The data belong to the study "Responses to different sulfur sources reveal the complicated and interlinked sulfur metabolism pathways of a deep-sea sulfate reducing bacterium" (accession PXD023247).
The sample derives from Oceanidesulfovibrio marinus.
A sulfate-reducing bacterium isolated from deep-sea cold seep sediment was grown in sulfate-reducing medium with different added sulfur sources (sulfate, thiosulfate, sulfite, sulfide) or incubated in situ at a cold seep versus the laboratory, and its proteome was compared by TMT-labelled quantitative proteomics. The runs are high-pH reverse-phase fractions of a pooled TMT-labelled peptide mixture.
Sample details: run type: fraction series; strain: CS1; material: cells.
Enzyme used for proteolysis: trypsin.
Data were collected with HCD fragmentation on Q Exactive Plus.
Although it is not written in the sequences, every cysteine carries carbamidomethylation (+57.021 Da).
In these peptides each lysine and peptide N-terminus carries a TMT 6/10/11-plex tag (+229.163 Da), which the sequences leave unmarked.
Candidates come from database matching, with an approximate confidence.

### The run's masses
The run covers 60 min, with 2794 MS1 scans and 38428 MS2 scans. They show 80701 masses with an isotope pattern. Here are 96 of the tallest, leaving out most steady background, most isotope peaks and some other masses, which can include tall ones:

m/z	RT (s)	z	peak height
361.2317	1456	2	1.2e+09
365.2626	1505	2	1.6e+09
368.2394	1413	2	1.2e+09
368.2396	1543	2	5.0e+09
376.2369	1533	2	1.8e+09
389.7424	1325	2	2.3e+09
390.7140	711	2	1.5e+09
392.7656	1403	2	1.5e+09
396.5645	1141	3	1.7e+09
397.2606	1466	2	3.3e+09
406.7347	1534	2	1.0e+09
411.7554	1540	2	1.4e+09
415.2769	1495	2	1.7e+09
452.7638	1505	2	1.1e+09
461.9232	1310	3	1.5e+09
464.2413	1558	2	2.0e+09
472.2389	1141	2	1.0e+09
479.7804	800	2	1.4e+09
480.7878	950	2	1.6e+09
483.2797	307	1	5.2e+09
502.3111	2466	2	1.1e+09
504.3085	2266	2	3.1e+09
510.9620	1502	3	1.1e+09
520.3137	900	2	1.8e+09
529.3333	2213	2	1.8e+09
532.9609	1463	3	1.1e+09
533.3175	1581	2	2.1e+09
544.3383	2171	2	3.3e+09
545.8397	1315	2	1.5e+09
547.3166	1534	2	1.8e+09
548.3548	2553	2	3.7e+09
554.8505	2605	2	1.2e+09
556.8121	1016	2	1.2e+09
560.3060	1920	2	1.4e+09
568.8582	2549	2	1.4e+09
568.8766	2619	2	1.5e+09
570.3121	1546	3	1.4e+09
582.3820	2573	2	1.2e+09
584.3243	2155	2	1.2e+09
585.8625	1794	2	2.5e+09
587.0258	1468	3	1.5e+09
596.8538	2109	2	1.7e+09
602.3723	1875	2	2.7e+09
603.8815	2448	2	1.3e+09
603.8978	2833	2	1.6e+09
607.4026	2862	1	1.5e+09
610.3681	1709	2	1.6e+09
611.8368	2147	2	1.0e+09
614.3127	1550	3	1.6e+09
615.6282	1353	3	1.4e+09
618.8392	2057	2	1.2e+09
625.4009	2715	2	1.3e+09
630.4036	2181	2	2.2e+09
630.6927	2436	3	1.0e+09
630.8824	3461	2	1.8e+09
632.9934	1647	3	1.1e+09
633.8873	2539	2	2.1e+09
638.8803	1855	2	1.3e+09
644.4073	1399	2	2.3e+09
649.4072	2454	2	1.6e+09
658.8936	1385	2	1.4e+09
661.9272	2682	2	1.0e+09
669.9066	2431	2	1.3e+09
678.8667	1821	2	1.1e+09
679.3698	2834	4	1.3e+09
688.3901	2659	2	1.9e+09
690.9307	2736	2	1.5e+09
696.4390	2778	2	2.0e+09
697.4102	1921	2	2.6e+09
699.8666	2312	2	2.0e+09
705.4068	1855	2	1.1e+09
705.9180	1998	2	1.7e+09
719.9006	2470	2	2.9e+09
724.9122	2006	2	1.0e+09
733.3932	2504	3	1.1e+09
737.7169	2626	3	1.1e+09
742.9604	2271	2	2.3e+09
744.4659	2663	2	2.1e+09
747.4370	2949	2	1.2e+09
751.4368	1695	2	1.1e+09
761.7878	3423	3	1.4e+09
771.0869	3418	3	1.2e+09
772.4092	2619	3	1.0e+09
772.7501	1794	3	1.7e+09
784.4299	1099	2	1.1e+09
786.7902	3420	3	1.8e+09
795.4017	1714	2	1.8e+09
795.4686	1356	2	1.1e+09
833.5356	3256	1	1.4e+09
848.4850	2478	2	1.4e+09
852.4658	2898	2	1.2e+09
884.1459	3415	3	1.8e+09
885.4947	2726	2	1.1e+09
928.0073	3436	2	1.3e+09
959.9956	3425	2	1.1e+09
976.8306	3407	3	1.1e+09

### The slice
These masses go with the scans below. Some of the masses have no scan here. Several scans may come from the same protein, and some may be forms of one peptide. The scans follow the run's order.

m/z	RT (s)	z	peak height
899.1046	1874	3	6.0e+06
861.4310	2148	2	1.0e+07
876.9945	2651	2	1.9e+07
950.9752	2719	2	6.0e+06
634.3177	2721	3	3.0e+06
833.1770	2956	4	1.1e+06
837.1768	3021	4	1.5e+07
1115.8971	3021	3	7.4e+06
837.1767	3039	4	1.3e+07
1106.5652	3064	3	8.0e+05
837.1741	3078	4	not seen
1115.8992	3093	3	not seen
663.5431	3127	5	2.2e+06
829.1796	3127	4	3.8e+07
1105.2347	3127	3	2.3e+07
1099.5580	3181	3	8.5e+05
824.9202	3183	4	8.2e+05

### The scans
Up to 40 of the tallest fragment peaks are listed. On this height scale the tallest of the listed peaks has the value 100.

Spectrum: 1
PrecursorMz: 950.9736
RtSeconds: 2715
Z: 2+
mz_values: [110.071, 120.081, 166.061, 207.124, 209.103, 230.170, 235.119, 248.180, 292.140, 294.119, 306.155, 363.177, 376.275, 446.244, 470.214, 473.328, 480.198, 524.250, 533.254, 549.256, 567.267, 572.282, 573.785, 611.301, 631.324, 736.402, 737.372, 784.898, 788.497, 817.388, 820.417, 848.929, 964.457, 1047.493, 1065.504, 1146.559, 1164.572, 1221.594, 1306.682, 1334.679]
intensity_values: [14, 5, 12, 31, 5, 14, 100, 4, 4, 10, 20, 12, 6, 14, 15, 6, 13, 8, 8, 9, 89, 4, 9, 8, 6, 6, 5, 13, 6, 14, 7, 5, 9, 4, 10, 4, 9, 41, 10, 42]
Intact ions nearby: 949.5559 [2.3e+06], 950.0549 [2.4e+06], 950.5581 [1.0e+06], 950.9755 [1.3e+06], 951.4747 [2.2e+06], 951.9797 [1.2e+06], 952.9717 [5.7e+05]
Peak identities:
| m/z | ion |
|---|---|
| 470.214 | y(4) |
| 567.267 | y(5) +P |
| 737.372 | y(7) +GI |
| 446.244 | b(2) +TD |
| 631.324 | b(4) +AN |
| 817.388 | b(6) +GE |
| 964.457 | b(7) +F |
| 1065.504 | b(8) +T |
| 1164.572 | b(9) +V |
| 1221.594 | b(10) +G |
| 1334.679 | b(11) +I |
| 784.898 | b(13) 2+ +PH |
| 820.417 | b(14) 2+ +A |
| 848.929 | b(15) 2+ +G |
| 1047.493 | b(8)-H2O |
| 1146.559 | b(9)-H2O |
| 1306.682 | a(11) |
| 207.124 | internal PH-CO |
| 209.103 | internal HA |
| 235.119 | internal PH |
| 306.155 | internal PHA |
| 363.177 | internal PHAG |
| 110.071 | immonium H |
| 120.081 | immonium F |
| 230.170 | intact tag |
Proposed peptide: TDANGEFTVGIPHAGW (0.99)

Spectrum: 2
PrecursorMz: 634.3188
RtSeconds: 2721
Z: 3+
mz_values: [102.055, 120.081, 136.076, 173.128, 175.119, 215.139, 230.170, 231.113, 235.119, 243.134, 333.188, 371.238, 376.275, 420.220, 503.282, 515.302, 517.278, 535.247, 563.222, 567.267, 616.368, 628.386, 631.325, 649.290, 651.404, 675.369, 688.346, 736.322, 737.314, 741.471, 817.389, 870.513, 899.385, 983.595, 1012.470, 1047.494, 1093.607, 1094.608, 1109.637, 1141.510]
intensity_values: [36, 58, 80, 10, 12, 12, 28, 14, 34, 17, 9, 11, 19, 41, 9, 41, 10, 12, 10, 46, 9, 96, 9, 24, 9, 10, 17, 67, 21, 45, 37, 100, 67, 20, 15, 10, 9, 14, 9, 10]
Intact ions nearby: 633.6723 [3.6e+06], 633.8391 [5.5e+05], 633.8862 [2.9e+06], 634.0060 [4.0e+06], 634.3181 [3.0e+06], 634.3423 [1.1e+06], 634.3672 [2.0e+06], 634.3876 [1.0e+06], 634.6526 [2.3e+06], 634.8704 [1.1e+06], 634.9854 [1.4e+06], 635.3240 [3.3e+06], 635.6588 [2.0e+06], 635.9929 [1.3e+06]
Same neutral mass as scan 1, at another charge and at about the same time. Recurring here: scan 1's b(4), b(6) and y(5).
Peak identities:
| m/z | ion |
|---|---|
| 567.267 | y(5) |
| 517.278 | b(3) +TDA |
| 631.325 | b(4) +N |
| 688.346 | b(5) +G |
| 817.389 | b(6) +E |
| 1047.494 | b(8)-H2O |
| 102.055 | immonium E |
| 120.081 | immonium F |
| 230.170 | intact tag |
Proposed peptide: TDANGEFTVGIPHAGW (0.75)

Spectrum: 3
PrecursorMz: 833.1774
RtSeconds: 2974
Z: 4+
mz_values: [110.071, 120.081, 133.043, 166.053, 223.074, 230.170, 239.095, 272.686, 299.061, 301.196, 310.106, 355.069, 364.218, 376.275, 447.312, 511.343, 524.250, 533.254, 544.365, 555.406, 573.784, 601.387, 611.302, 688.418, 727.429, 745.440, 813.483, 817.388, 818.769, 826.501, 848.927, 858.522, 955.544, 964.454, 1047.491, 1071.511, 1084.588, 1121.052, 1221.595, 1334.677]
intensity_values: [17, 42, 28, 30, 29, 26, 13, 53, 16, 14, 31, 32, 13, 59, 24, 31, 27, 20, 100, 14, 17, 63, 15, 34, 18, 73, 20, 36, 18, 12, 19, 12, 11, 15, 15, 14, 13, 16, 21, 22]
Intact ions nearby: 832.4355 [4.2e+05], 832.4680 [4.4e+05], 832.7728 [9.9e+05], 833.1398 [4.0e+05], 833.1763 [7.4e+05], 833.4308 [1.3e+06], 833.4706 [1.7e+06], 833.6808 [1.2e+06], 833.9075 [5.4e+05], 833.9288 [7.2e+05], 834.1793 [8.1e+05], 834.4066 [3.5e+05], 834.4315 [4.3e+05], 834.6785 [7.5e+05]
Peak identities:
| m/z | ion |
|---|---|
| 376.275 | y(1) +K |
| 447.312 | y(2) +A |
| 544.365 | y(3) +P |
| 272.686 | y(3) 2+ |
| 601.387 | y(4) +G |
| 301.196 | y(4) 2+ |
| 688.418 | y(5) +S |
| 745.440 | y(6) +G |
| 858.522 | y(7) +L |
| 817.388 | b(6) |
| 964.454 | b(7) +F |
| 1221.595 | b(10) +TVG |
| 1334.677 | b(11) +I |
| 848.927 | b(15) 2+ |
| 1071.511 | b(18) 2+ +W(ox)WG |
| 1121.052 | b(19) 2+ +V |
| 727.429 | y(6)-H2O |
| 364.218 | y(6)-H2O 2+ |
| 1047.491 | b(8)-H2O |
| 110.071 | immonium H |
| 120.081 | immonium F |
| 133.043 | immonium C(cam) |
| 230.170 | intact tag |
Proposed peptide: TDANGEFTVGIPHAGW(ox)WGVCALGSGPAK (0.35) / TDANGEFTVGIPHAGWW(ox)GVCALGSGPAK (0.35)

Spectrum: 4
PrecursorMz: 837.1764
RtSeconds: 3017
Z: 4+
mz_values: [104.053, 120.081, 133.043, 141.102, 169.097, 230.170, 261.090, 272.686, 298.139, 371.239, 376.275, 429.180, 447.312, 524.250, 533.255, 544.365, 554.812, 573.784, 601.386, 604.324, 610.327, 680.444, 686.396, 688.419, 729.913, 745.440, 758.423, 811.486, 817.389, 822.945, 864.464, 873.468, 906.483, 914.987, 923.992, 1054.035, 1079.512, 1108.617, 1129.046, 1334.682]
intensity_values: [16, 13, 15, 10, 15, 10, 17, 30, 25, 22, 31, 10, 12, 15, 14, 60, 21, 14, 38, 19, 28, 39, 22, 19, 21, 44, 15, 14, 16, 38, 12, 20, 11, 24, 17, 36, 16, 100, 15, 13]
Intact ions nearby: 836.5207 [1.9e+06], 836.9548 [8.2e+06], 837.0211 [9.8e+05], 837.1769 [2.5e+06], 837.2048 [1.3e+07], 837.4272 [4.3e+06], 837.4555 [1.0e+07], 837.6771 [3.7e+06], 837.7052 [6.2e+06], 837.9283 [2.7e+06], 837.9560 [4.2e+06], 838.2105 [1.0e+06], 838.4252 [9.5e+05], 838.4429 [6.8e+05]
Peak identities:
| m/z | ion |
|---|---|
| 376.275 | y(1) +K |
| 447.312 | y(2) +A |
| 544.365 | y(3) +P |
| 272.686 | y(3) 2+ |
| 601.386 | y(4) +G |
| 688.419 | y(5) +S |
| 745.440 | y(6) +G |
| 817.389 | b(6) |
| 1334.682 | b(11) |
| 1079.512 | b(18) 2+ |
| 1129.046 | b(19) 2+ +V |
| 1054.035 | y(18)-H2O 2+ |
| 120.081 | immonium F |
| 133.043 | immonium C(cam) |
| 230.170 | intact tag |
Proposed peptide: TDANGEFTVGIPHAGW(diox)WGVCALGSGPAK (0.20) / TDANGEFTVGIPHAGWW(diox)GVCALGSGPAK (0.20)

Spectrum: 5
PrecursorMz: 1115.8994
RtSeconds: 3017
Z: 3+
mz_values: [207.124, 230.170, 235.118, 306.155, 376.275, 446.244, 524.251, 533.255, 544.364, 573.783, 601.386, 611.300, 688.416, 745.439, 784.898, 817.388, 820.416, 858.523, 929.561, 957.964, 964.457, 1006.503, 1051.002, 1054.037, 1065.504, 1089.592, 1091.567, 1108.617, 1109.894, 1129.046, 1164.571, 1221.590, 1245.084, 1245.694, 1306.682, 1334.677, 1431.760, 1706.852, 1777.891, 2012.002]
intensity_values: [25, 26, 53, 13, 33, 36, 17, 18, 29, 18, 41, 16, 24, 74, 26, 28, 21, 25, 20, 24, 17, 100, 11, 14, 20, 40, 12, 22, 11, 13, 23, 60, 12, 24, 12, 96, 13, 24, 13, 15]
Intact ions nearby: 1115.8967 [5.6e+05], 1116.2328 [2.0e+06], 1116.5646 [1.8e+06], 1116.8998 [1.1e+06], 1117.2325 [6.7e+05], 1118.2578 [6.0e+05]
Relative to scan 1, this peptide measures about 1444.74 Da heavier. Shared peaks include scan 1's b(6), b(7), b(8), b(9), b(10), b(11), b(13) 2+ and b(14) 2+. Shifted by that mass: that scan's y(5) to 2012.002 (y(17) here).
Peak identities:
| m/z | ion |
|---|---|
| 376.275 | y(1) +K |
| 544.364 | y(3) +PA |
| 601.386 | y(4) +G |
| 688.416 | y(5) +S |
| 745.439 | y(6) +G |
| 858.523 | y(7) +L |
| 929.561 | y(8) +A |
| 1089.592 | y(9) +C |
| 1706.852 | y(14) |
| 1777.891 | y(15) +A |
| 2012.002 | y(17) +PH |
| 1006.503 | y(17) 2+ |
| 446.244 | b(2) +TD |
| 817.388 | b(6) |
| 964.457 | b(7) +F |
| 1065.504 | b(8) +T |
| 1164.571 | b(9) +V |
| 1221.590 | b(10) +G |
| 1334.677 | b(11) +I |
| 784.898 | b(13) 2+ +PH |
| 820.416 | b(14) 2+ +A |
| 957.964 | b(16) 2+ +GW(diox) |
| 1051.002 | b(17) 2+ +W |
| 1129.046 | b(19) 2+ +GV |
| 1054.037 | y(18)-H2O 2+ |
| 1306.682 | a(11) |
| 1109.894 | p-H2O 3+ |
| 207.124 | internal PH-CO |
| 235.118 | internal PH |
| 306.155 | internal PHA |
| 230.170 | intact tag |
Proposed peptide: TDANGEFTVGIPHAGW(diox)WGVCALGSGPAK (0.80) / TDANGEFTVGIPHAGWW(diox)GVCALGSGPAK (0.05)

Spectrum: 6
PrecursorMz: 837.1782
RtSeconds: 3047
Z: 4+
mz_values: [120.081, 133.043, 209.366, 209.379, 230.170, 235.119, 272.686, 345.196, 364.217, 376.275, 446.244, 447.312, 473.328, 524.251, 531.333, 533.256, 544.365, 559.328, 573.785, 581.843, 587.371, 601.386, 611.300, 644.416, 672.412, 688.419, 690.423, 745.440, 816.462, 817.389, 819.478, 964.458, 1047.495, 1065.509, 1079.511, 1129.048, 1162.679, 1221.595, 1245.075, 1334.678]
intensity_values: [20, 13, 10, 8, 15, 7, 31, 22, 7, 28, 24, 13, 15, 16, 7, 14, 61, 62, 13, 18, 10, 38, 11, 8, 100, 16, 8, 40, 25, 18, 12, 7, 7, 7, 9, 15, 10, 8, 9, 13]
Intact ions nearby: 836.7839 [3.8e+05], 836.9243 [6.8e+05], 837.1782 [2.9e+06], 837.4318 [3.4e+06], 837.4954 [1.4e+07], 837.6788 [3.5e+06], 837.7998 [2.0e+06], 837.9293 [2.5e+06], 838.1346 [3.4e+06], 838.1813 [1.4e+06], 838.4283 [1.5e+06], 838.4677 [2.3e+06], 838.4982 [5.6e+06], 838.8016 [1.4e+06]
Peak identities:
| m/z | ion |
|---|---|
| 376.275 | y(1) +K |
| 447.312 | y(2) +A |
| 544.365 | y(3) +P |
| 272.686 | y(3) 2+ |
| 601.386 | y(4) +G |
| 688.419 | y(5) +S |
| 745.440 | y(6) +G |
| 446.244 | b(2) +TD |
| 817.389 | b(6) |
| 964.458 | b(7) +F |
| 1065.509 | b(8) +T |
| 1221.595 | b(10) +VG |
| 1334.678 | b(11) +I |
| 1079.511 | b(18) 2+ |
| 1129.048 | b(19) 2+ +V |
| 364.217 | y(6)-H2O 2+ |
| 1047.495 | b(8)-H2O |
| 235.119 | internal PH |
| 120.081 | immonium F |
| 133.043 | immonium C(cam) |
| 230.170 | intact tag |
Proposed peptide: TDANGEFTVGIPHAGWW(diox)GVCALGSGPAK (0.40) / TDANGEFTVGIPHAGW(diox)WGVCALGSGPAK (0.40)

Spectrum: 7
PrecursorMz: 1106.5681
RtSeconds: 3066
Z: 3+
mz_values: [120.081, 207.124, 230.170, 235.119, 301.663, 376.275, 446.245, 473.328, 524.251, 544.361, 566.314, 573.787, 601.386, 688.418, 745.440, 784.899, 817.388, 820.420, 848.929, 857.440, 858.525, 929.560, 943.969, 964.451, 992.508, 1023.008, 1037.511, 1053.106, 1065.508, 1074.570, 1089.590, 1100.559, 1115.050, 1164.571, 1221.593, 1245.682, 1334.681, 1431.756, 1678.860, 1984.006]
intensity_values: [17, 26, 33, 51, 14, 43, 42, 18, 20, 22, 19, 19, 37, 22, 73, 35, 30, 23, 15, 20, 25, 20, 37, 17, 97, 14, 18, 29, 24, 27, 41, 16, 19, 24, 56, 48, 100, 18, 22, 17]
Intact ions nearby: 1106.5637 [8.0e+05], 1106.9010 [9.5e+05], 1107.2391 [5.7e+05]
Relative to scan 1, the neutral mass is about 1416.75 Da heavier. The peaks in common include scan 1's b(7), b(8), b(9), b(10), b(11), b(13) 2+, b(14) 2+ and b(15) 2+. Moved by the same mass: scan 1's y(5) to 1984.006 (y(17) here).
Peak identities:
| m/z | ion |
|---|---|
| 376.275 | y(1) +K |
| 544.361 | y(3) +PA |
| 601.386 | y(4) +G |
| 688.418 | y(5) +S |
| 745.440 | y(6) +G |
| 858.525 | y(7) +L |
| 929.560 | y(8) +A |
| 1089.590 | y(9) +C |
| 1245.682 | y(11) +GV |
| 1678.860 | y(14) +GW(kyn)W |
| 1984.006 | y(17) +PHA |
| 992.508 | y(17) 2+ |
| 446.245 | b(2) +TD |
| 817.388 | b(6) |
| 964.451 | b(7) +F |
| 1065.508 | b(8) +T |
| 1164.571 | b(9) +V |
| 1221.593 | b(10) +G |
| 1334.681 | b(11) +I |
| 784.899 | b(13) 2+ +PH |
| 820.420 | b(14) 2+ +A |
| 848.929 | b(15) 2+ +G |
| 943.969 | b(16) 2+ +W(kyn) |
| 1115.050 | b(19) 2+ +WGV |
| 1037.511 | a(8) |
| 1100.559 | p-H2O 3+ |
| 207.124 | internal PH-CO |
| 235.119 | internal PH |
| 120.081 | immonium F |
| 230.170 | intact tag |
Proposed peptide: TDANGEFTVGIPHAGW(kyn)WGVCALGSGPAK (0.80) / TDANGEFTVGIPHAGWW(kyn)GVCALGSGPAK (0.05)

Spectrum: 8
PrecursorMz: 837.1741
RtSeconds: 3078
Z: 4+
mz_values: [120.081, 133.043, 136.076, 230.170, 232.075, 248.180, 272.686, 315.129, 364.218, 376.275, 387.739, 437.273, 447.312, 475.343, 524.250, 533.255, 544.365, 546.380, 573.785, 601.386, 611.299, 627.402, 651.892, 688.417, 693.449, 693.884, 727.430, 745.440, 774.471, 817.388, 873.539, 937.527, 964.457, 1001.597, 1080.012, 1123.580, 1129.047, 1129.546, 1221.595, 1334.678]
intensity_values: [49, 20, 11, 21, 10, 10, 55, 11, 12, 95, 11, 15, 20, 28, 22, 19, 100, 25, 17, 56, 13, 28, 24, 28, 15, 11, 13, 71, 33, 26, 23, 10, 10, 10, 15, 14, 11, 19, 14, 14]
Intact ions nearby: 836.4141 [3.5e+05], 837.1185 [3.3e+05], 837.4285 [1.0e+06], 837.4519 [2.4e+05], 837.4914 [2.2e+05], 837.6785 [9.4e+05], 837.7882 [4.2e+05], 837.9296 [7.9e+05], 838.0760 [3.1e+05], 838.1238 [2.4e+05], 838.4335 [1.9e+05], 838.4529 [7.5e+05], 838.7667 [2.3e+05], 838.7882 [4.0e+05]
Peak identities:
| m/z | ion |
|---|---|
| 376.275 | y(1) +K |
| 447.312 | y(2) +A |
| 544.365 | y(3) +P |
| 272.686 | y(3) 2+ |
| 601.386 | y(4) +G |
| 688.417 | y(5) +S |
| 745.440 | y(6) +G |
| 817.388 | b(6) |
| 964.457 | b(7) +F |
| 1221.595 | b(10) +TVG |
| 1334.678 | b(11) +I |
| 1129.047 | b(19) 2+ |
| 727.430 | y(6)-H2O |
| 364.218 | y(6)-H2O 2+ |
| 232.075 | internal CA |
| 120.081 | immonium F |
| 133.043 | immonium C(cam) |
| 230.170 | intact tag |
| 1129.546 | b(19) 2+ M+1 |
Proposed peptide: TDANGEFTVGIPHAGWW(diox)GVCALGSGPAK (0.20) / TDANGEFTVGIPHAGW(diox)WGVCALGSGPAK (0.20)

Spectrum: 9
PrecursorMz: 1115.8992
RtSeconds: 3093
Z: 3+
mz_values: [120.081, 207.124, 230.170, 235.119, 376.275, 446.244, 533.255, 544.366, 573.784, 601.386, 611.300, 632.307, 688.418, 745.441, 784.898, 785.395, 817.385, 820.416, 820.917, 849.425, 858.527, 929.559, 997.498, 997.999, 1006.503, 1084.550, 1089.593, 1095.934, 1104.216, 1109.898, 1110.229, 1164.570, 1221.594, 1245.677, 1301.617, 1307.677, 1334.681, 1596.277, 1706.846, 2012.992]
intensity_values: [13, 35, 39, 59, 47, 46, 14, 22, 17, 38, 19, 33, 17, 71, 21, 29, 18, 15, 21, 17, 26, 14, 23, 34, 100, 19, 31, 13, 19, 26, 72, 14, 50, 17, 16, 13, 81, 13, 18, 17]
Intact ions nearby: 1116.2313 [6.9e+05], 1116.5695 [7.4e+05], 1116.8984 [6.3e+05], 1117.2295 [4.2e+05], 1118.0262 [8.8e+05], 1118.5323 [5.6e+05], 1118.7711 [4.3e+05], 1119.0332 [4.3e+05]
Peak identities:
| m/z | ion |
|---|---|
| 376.275 | y(1) +K |
| 544.366 | y(3) +PA |
| 601.386 | y(4) +G |
| 688.418 | y(5) +S |
| 745.441 | y(6) +G |
| 858.527 | y(7) +L |
| 929.559 | y(8) +A |
| 1089.593 | y(9) +C |
| 1245.677 | y(11) +GV |
| 1706.846 | y(14) +GW(diox)W |
| 1006.503 | y(17) 2+ +PHA |
| 446.244 | b(2) +TD |
| 817.385 | b(6) |
| 1164.570 | b(9) +FTV |
| 1221.594 | b(10) +G |
| 1334.681 | b(11) +I |
| 784.898 | b(13) 2+ +PH |
| 820.416 | b(14) 2+ +A |
| 997.498 | y(17)-H2O 2+ |
| 1109.898 | p-H2O 3+ |
| 207.124 | internal PH-CO |
| 235.119 | internal PH |
| 120.081 | immonium F |
| 230.170 | intact tag |
| 785.395 | b(13) 2+ M+1 |
| 820.917 | b(14) 2+ M+1 |
| 997.999 | y(17)-H2O 2+ M+1 |
| 1110.229 | p-H2O 3+ M+1 |
Proposed peptide: TDANGEFTVGIPHAGW(diox)WGVCALGSGPAK (0.45) / TDANGEFTVGIPHAGWW(diox)GVCALGSGPAK (0.45)

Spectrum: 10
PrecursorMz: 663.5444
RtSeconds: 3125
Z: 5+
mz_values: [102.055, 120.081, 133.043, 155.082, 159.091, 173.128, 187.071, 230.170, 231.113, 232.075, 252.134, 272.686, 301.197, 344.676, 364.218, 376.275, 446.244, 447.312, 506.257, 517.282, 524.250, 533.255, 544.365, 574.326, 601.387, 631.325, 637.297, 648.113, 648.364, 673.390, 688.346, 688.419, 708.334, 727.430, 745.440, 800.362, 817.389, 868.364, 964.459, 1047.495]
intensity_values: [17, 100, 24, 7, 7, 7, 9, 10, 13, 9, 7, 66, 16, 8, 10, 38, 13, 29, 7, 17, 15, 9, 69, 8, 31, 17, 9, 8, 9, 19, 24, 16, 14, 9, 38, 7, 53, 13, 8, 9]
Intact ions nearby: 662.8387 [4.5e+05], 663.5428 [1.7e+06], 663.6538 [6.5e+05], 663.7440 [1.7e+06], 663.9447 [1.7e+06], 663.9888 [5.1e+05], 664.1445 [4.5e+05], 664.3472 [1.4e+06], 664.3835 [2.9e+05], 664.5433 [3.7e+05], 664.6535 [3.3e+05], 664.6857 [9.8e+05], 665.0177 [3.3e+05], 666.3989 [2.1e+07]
Against scan 1, the neutral mass is about 1412.75 Da heavier. Recurring here: scan 1's b(2), b(4), b(6) and b(7).
Peak identities:
| m/z | ion |
|---|---|
| 376.275 | y(1) +K |
| 447.312 | y(2) +A |
| 544.365 | y(3) +P |
| 272.686 | y(3) 2+ |
| 601.387 | y(4) +G |
| 301.197 | y(4) 2+ |
| 688.419 | y(5) +S |
| 745.440 | y(6) +G |
| 446.244 | b(2) +TD |
| 517.282 | b(3) +A |
| 631.325 | b(4) +N |
| 688.346 | b(5) +G |
| 817.389 | b(6) +E |
| 964.459 | b(7) +F |
| 727.430 | y(6)-H2O |
| 364.218 | y(6)-H2O 2+ |
| 800.362 | b(6)-NH3 |
| 1047.495 | b(8)-H2O |
| 155.082 | internal GP |
| 187.071 | internal DA |
| 232.075 | internal CA |
| 102.055 | immonium E |
| 120.081 | immonium F |
| 133.043 | immonium C(cam) |
| 159.091 | immonium W |
| 230.170 | intact tag |
Proposed peptide: TDANGEFTVGIPHAGWWGVCALGSGPAK (0.90)

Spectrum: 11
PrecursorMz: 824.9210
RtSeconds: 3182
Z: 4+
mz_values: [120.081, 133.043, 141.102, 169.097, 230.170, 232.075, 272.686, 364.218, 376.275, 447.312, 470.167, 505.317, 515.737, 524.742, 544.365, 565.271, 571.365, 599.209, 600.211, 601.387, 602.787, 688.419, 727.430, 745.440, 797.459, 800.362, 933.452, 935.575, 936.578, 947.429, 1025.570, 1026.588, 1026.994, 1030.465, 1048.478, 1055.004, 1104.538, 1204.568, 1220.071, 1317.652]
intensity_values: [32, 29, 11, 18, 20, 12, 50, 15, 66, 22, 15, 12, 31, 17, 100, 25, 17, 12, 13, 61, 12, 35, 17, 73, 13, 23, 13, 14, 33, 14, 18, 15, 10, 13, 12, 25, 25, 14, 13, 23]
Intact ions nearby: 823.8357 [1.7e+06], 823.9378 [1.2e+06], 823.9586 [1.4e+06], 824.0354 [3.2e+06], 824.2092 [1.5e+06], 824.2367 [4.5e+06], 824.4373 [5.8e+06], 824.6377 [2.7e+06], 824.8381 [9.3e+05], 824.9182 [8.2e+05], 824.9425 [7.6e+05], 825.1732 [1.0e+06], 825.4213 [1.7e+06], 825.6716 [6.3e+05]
Compared with scan 10, the neutral mass is about 17.03 Da lighter. Shared peaks include scan 10's y(1), y(2), y(3), y(3) 2+, y(4), y(5) and y(6). Moved by the same mass: scan 10's b(6) to 800.362, b(7) to 947.429.
Peak identities:
| m/z | ion |
|---|---|
| 376.275 | y(1) +K |
| 447.312 | y(2) +A |
| 544.365 | y(3) +P |
| 272.686 | y(3) 2+ |
| 601.387 | y(4) +G |
| 688.419 | y(5) +S |
| 745.440 | y(6) +G |
| 800.362 | b(6) |
| 947.429 | b(7) +F |
| 1048.478 | b(8) +T |
| 1204.568 | b(10) +VG |
| 1317.652 | b(11) +I |
| 933.452 | b(16) 2+ |
| 1055.004 | b(18) 2+ +WG |
| 1104.538 | b(19) 2+ +V |
| 1220.071 | b(21) 2+ +CA |
| 727.430 | y(6)-H2O |
| 364.218 | y(6)-H2O 2+ |
| 1030.465 | b(8)-H2O |
| 141.102 | internal PA-CO |
| 169.097 | internal PA |
| 232.075 | internal CA |
| 120.081 | immonium F |
| 133.043 | immonium C(cam) |
| 230.170 | intact tag |
Proposed peptide: TDAN(-nh3)GEFTVGIPHAGWWGVCALGSGPAK (0.70)

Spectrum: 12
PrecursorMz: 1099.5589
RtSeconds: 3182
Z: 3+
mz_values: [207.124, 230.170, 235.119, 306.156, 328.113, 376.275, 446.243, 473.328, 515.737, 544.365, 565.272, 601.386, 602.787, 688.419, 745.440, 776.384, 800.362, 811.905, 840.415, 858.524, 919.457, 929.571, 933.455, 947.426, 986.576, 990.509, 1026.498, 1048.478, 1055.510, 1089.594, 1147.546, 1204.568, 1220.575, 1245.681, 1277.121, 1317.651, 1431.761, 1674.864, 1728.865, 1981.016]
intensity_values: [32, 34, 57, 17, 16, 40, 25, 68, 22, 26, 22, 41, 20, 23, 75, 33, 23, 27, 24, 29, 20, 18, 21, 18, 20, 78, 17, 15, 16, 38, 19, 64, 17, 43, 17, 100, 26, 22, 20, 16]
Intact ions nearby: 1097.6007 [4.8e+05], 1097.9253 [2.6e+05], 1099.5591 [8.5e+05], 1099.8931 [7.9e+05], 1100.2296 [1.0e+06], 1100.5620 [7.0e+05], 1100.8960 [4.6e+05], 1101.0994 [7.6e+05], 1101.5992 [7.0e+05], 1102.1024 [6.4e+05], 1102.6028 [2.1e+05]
Relative to scan 10, this peptide measures about 17.03 Da lighter. Shared peaks include scan 10's b(2), y(1), y(3), y(4), y(5) and y(6). Moved by the same mass: scan 10's b(6) to 800.362, b(7) to 947.426.
Peak identities:
| m/z | ion |
|---|---|
| 376.275 | y(1) +K |
| 544.365 | y(3) +PA |
| 601.386 | y(4) +G |
| 688.419 | y(5) +S |
| 745.440 | y(6) +G |
| 858.524 | y(7) +L |
| 1089.594 | y(9) +CA |
| 1245.681 | y(11) +GV |
| 1431.761 | y(12) +W |
| 1674.864 | y(14) +GW |
| 990.509 | y(17) 2+ +PHA |
| 446.243 | b(2) +TD |
| 800.362 | b(6) |
| 947.426 | b(7) +F |
| 1048.478 | b(8) +T |
| 1147.546 | b(9) +V |
| 1204.568 | b(10) +G |
| 1317.651 | b(11) +I |
| 776.384 | b(13) 2+ +PH |
| 811.905 | b(14) 2+ +A |
| 840.415 | b(15) 2+ +G |
| 933.455 | b(16) 2+ +W |
| 1026.498 | b(17) 2+ +W |
| 1728.865 | y(15)-NH3 |
| 207.124 | internal PH-CO |
| 235.119 | internal PH |
| 306.156 | internal PHA |
| 230.170 | intact tag |
Proposed peptide: TDAN(-nh3)GEFTVGIPHAGWWGVCALGSGPAK (0.70)

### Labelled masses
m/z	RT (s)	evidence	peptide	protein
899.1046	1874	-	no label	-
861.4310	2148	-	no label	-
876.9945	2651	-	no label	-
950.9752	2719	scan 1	TDANGEFTVGIPHAGW	DUF4198 domain-containing protein (A0A6P1ZCS2)
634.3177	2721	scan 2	TDANGEFTVGIPHAGW (uncertain)	DUF4198 domain-containing protein (A0A6P1ZCS2), if the peptide is right
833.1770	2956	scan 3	TDANGEFTVGIPHAGW(ox)WGVCALGSGPAK (only a guess)	DUF4198 domain-containing protein (A0A6P1ZCS2), if the peptide is right
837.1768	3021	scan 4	TDANGEFTVGIPHAGW(diox)WGVCALGSGPAK (only a guess)	DUF4198 domain-containing protein (A0A6P1ZCS2), if the peptide is right
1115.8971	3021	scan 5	TDANGEFTVGIPHAGW(diox)WGVCALGSGPAK (site uncertain)	DUF4198 domain-containing protein (A0A6P1ZCS2)
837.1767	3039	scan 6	TDANGEFTVGIPHAGWW(diox)GVCALGSGPAK (site uncertain)	DUF4198 domain-containing protein (A0A6P1ZCS2)
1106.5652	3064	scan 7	TDANGEFTVGIPHAGW(kyn)WGVCALGSGPAK (site uncertain)	DUF4198 domain-containing protein (A0A6P1ZCS2)
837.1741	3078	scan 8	TDANGEFTVGIPHAGWW(diox)GVCALGSGPAK (only a guess)	DUF4198 domain-containing protein (A0A6P1ZCS2), if the peptide is right
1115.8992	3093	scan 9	TDANGEFTVGIPHAGW(diox)WGVCALGSGPAK (site uncertain)	DUF4198 domain-containing protein (A0A6P1ZCS2)
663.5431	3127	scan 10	TDANGEFTVGIPHAGWWGVCALGSGPAK	DUF4198 domain-containing protein (A0A6P1ZCS2)
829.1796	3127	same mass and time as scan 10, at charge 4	TDANGEFTVGIPHAGWWGVCALGSGPAK	DUF4198 domain-containing protein (A0A6P1ZCS2)
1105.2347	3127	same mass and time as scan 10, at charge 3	TDANGEFTVGIPHAGWWGVCALGSGPAK	DUF4198 domain-containing protein (A0A6P1ZCS2)
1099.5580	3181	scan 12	TDAN(-nh3)GEFTVGIPHAGWWGVCALGSGPAK (uncertain)	DUF4198 domain-containing protein (A0A6P1ZCS2), if the peptide is right
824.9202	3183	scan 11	TDAN(-nh3)GEFTVGIPHAGWWGVCALGSGPAK (uncertain)	DUF4198 domain-containing protein (A0A6P1ZCS2), if the peptide is right

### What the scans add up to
- Scans 1, 5, 6, 7, 9 and 10: 2 peptides of DUF4198 domain-containing protein (DQK91_18590, A0A6P1ZCS2). These scans cover residues 225-252 of its 273 residues. Scans 2, 3, 4, 8, 11 and 12 may belong here too.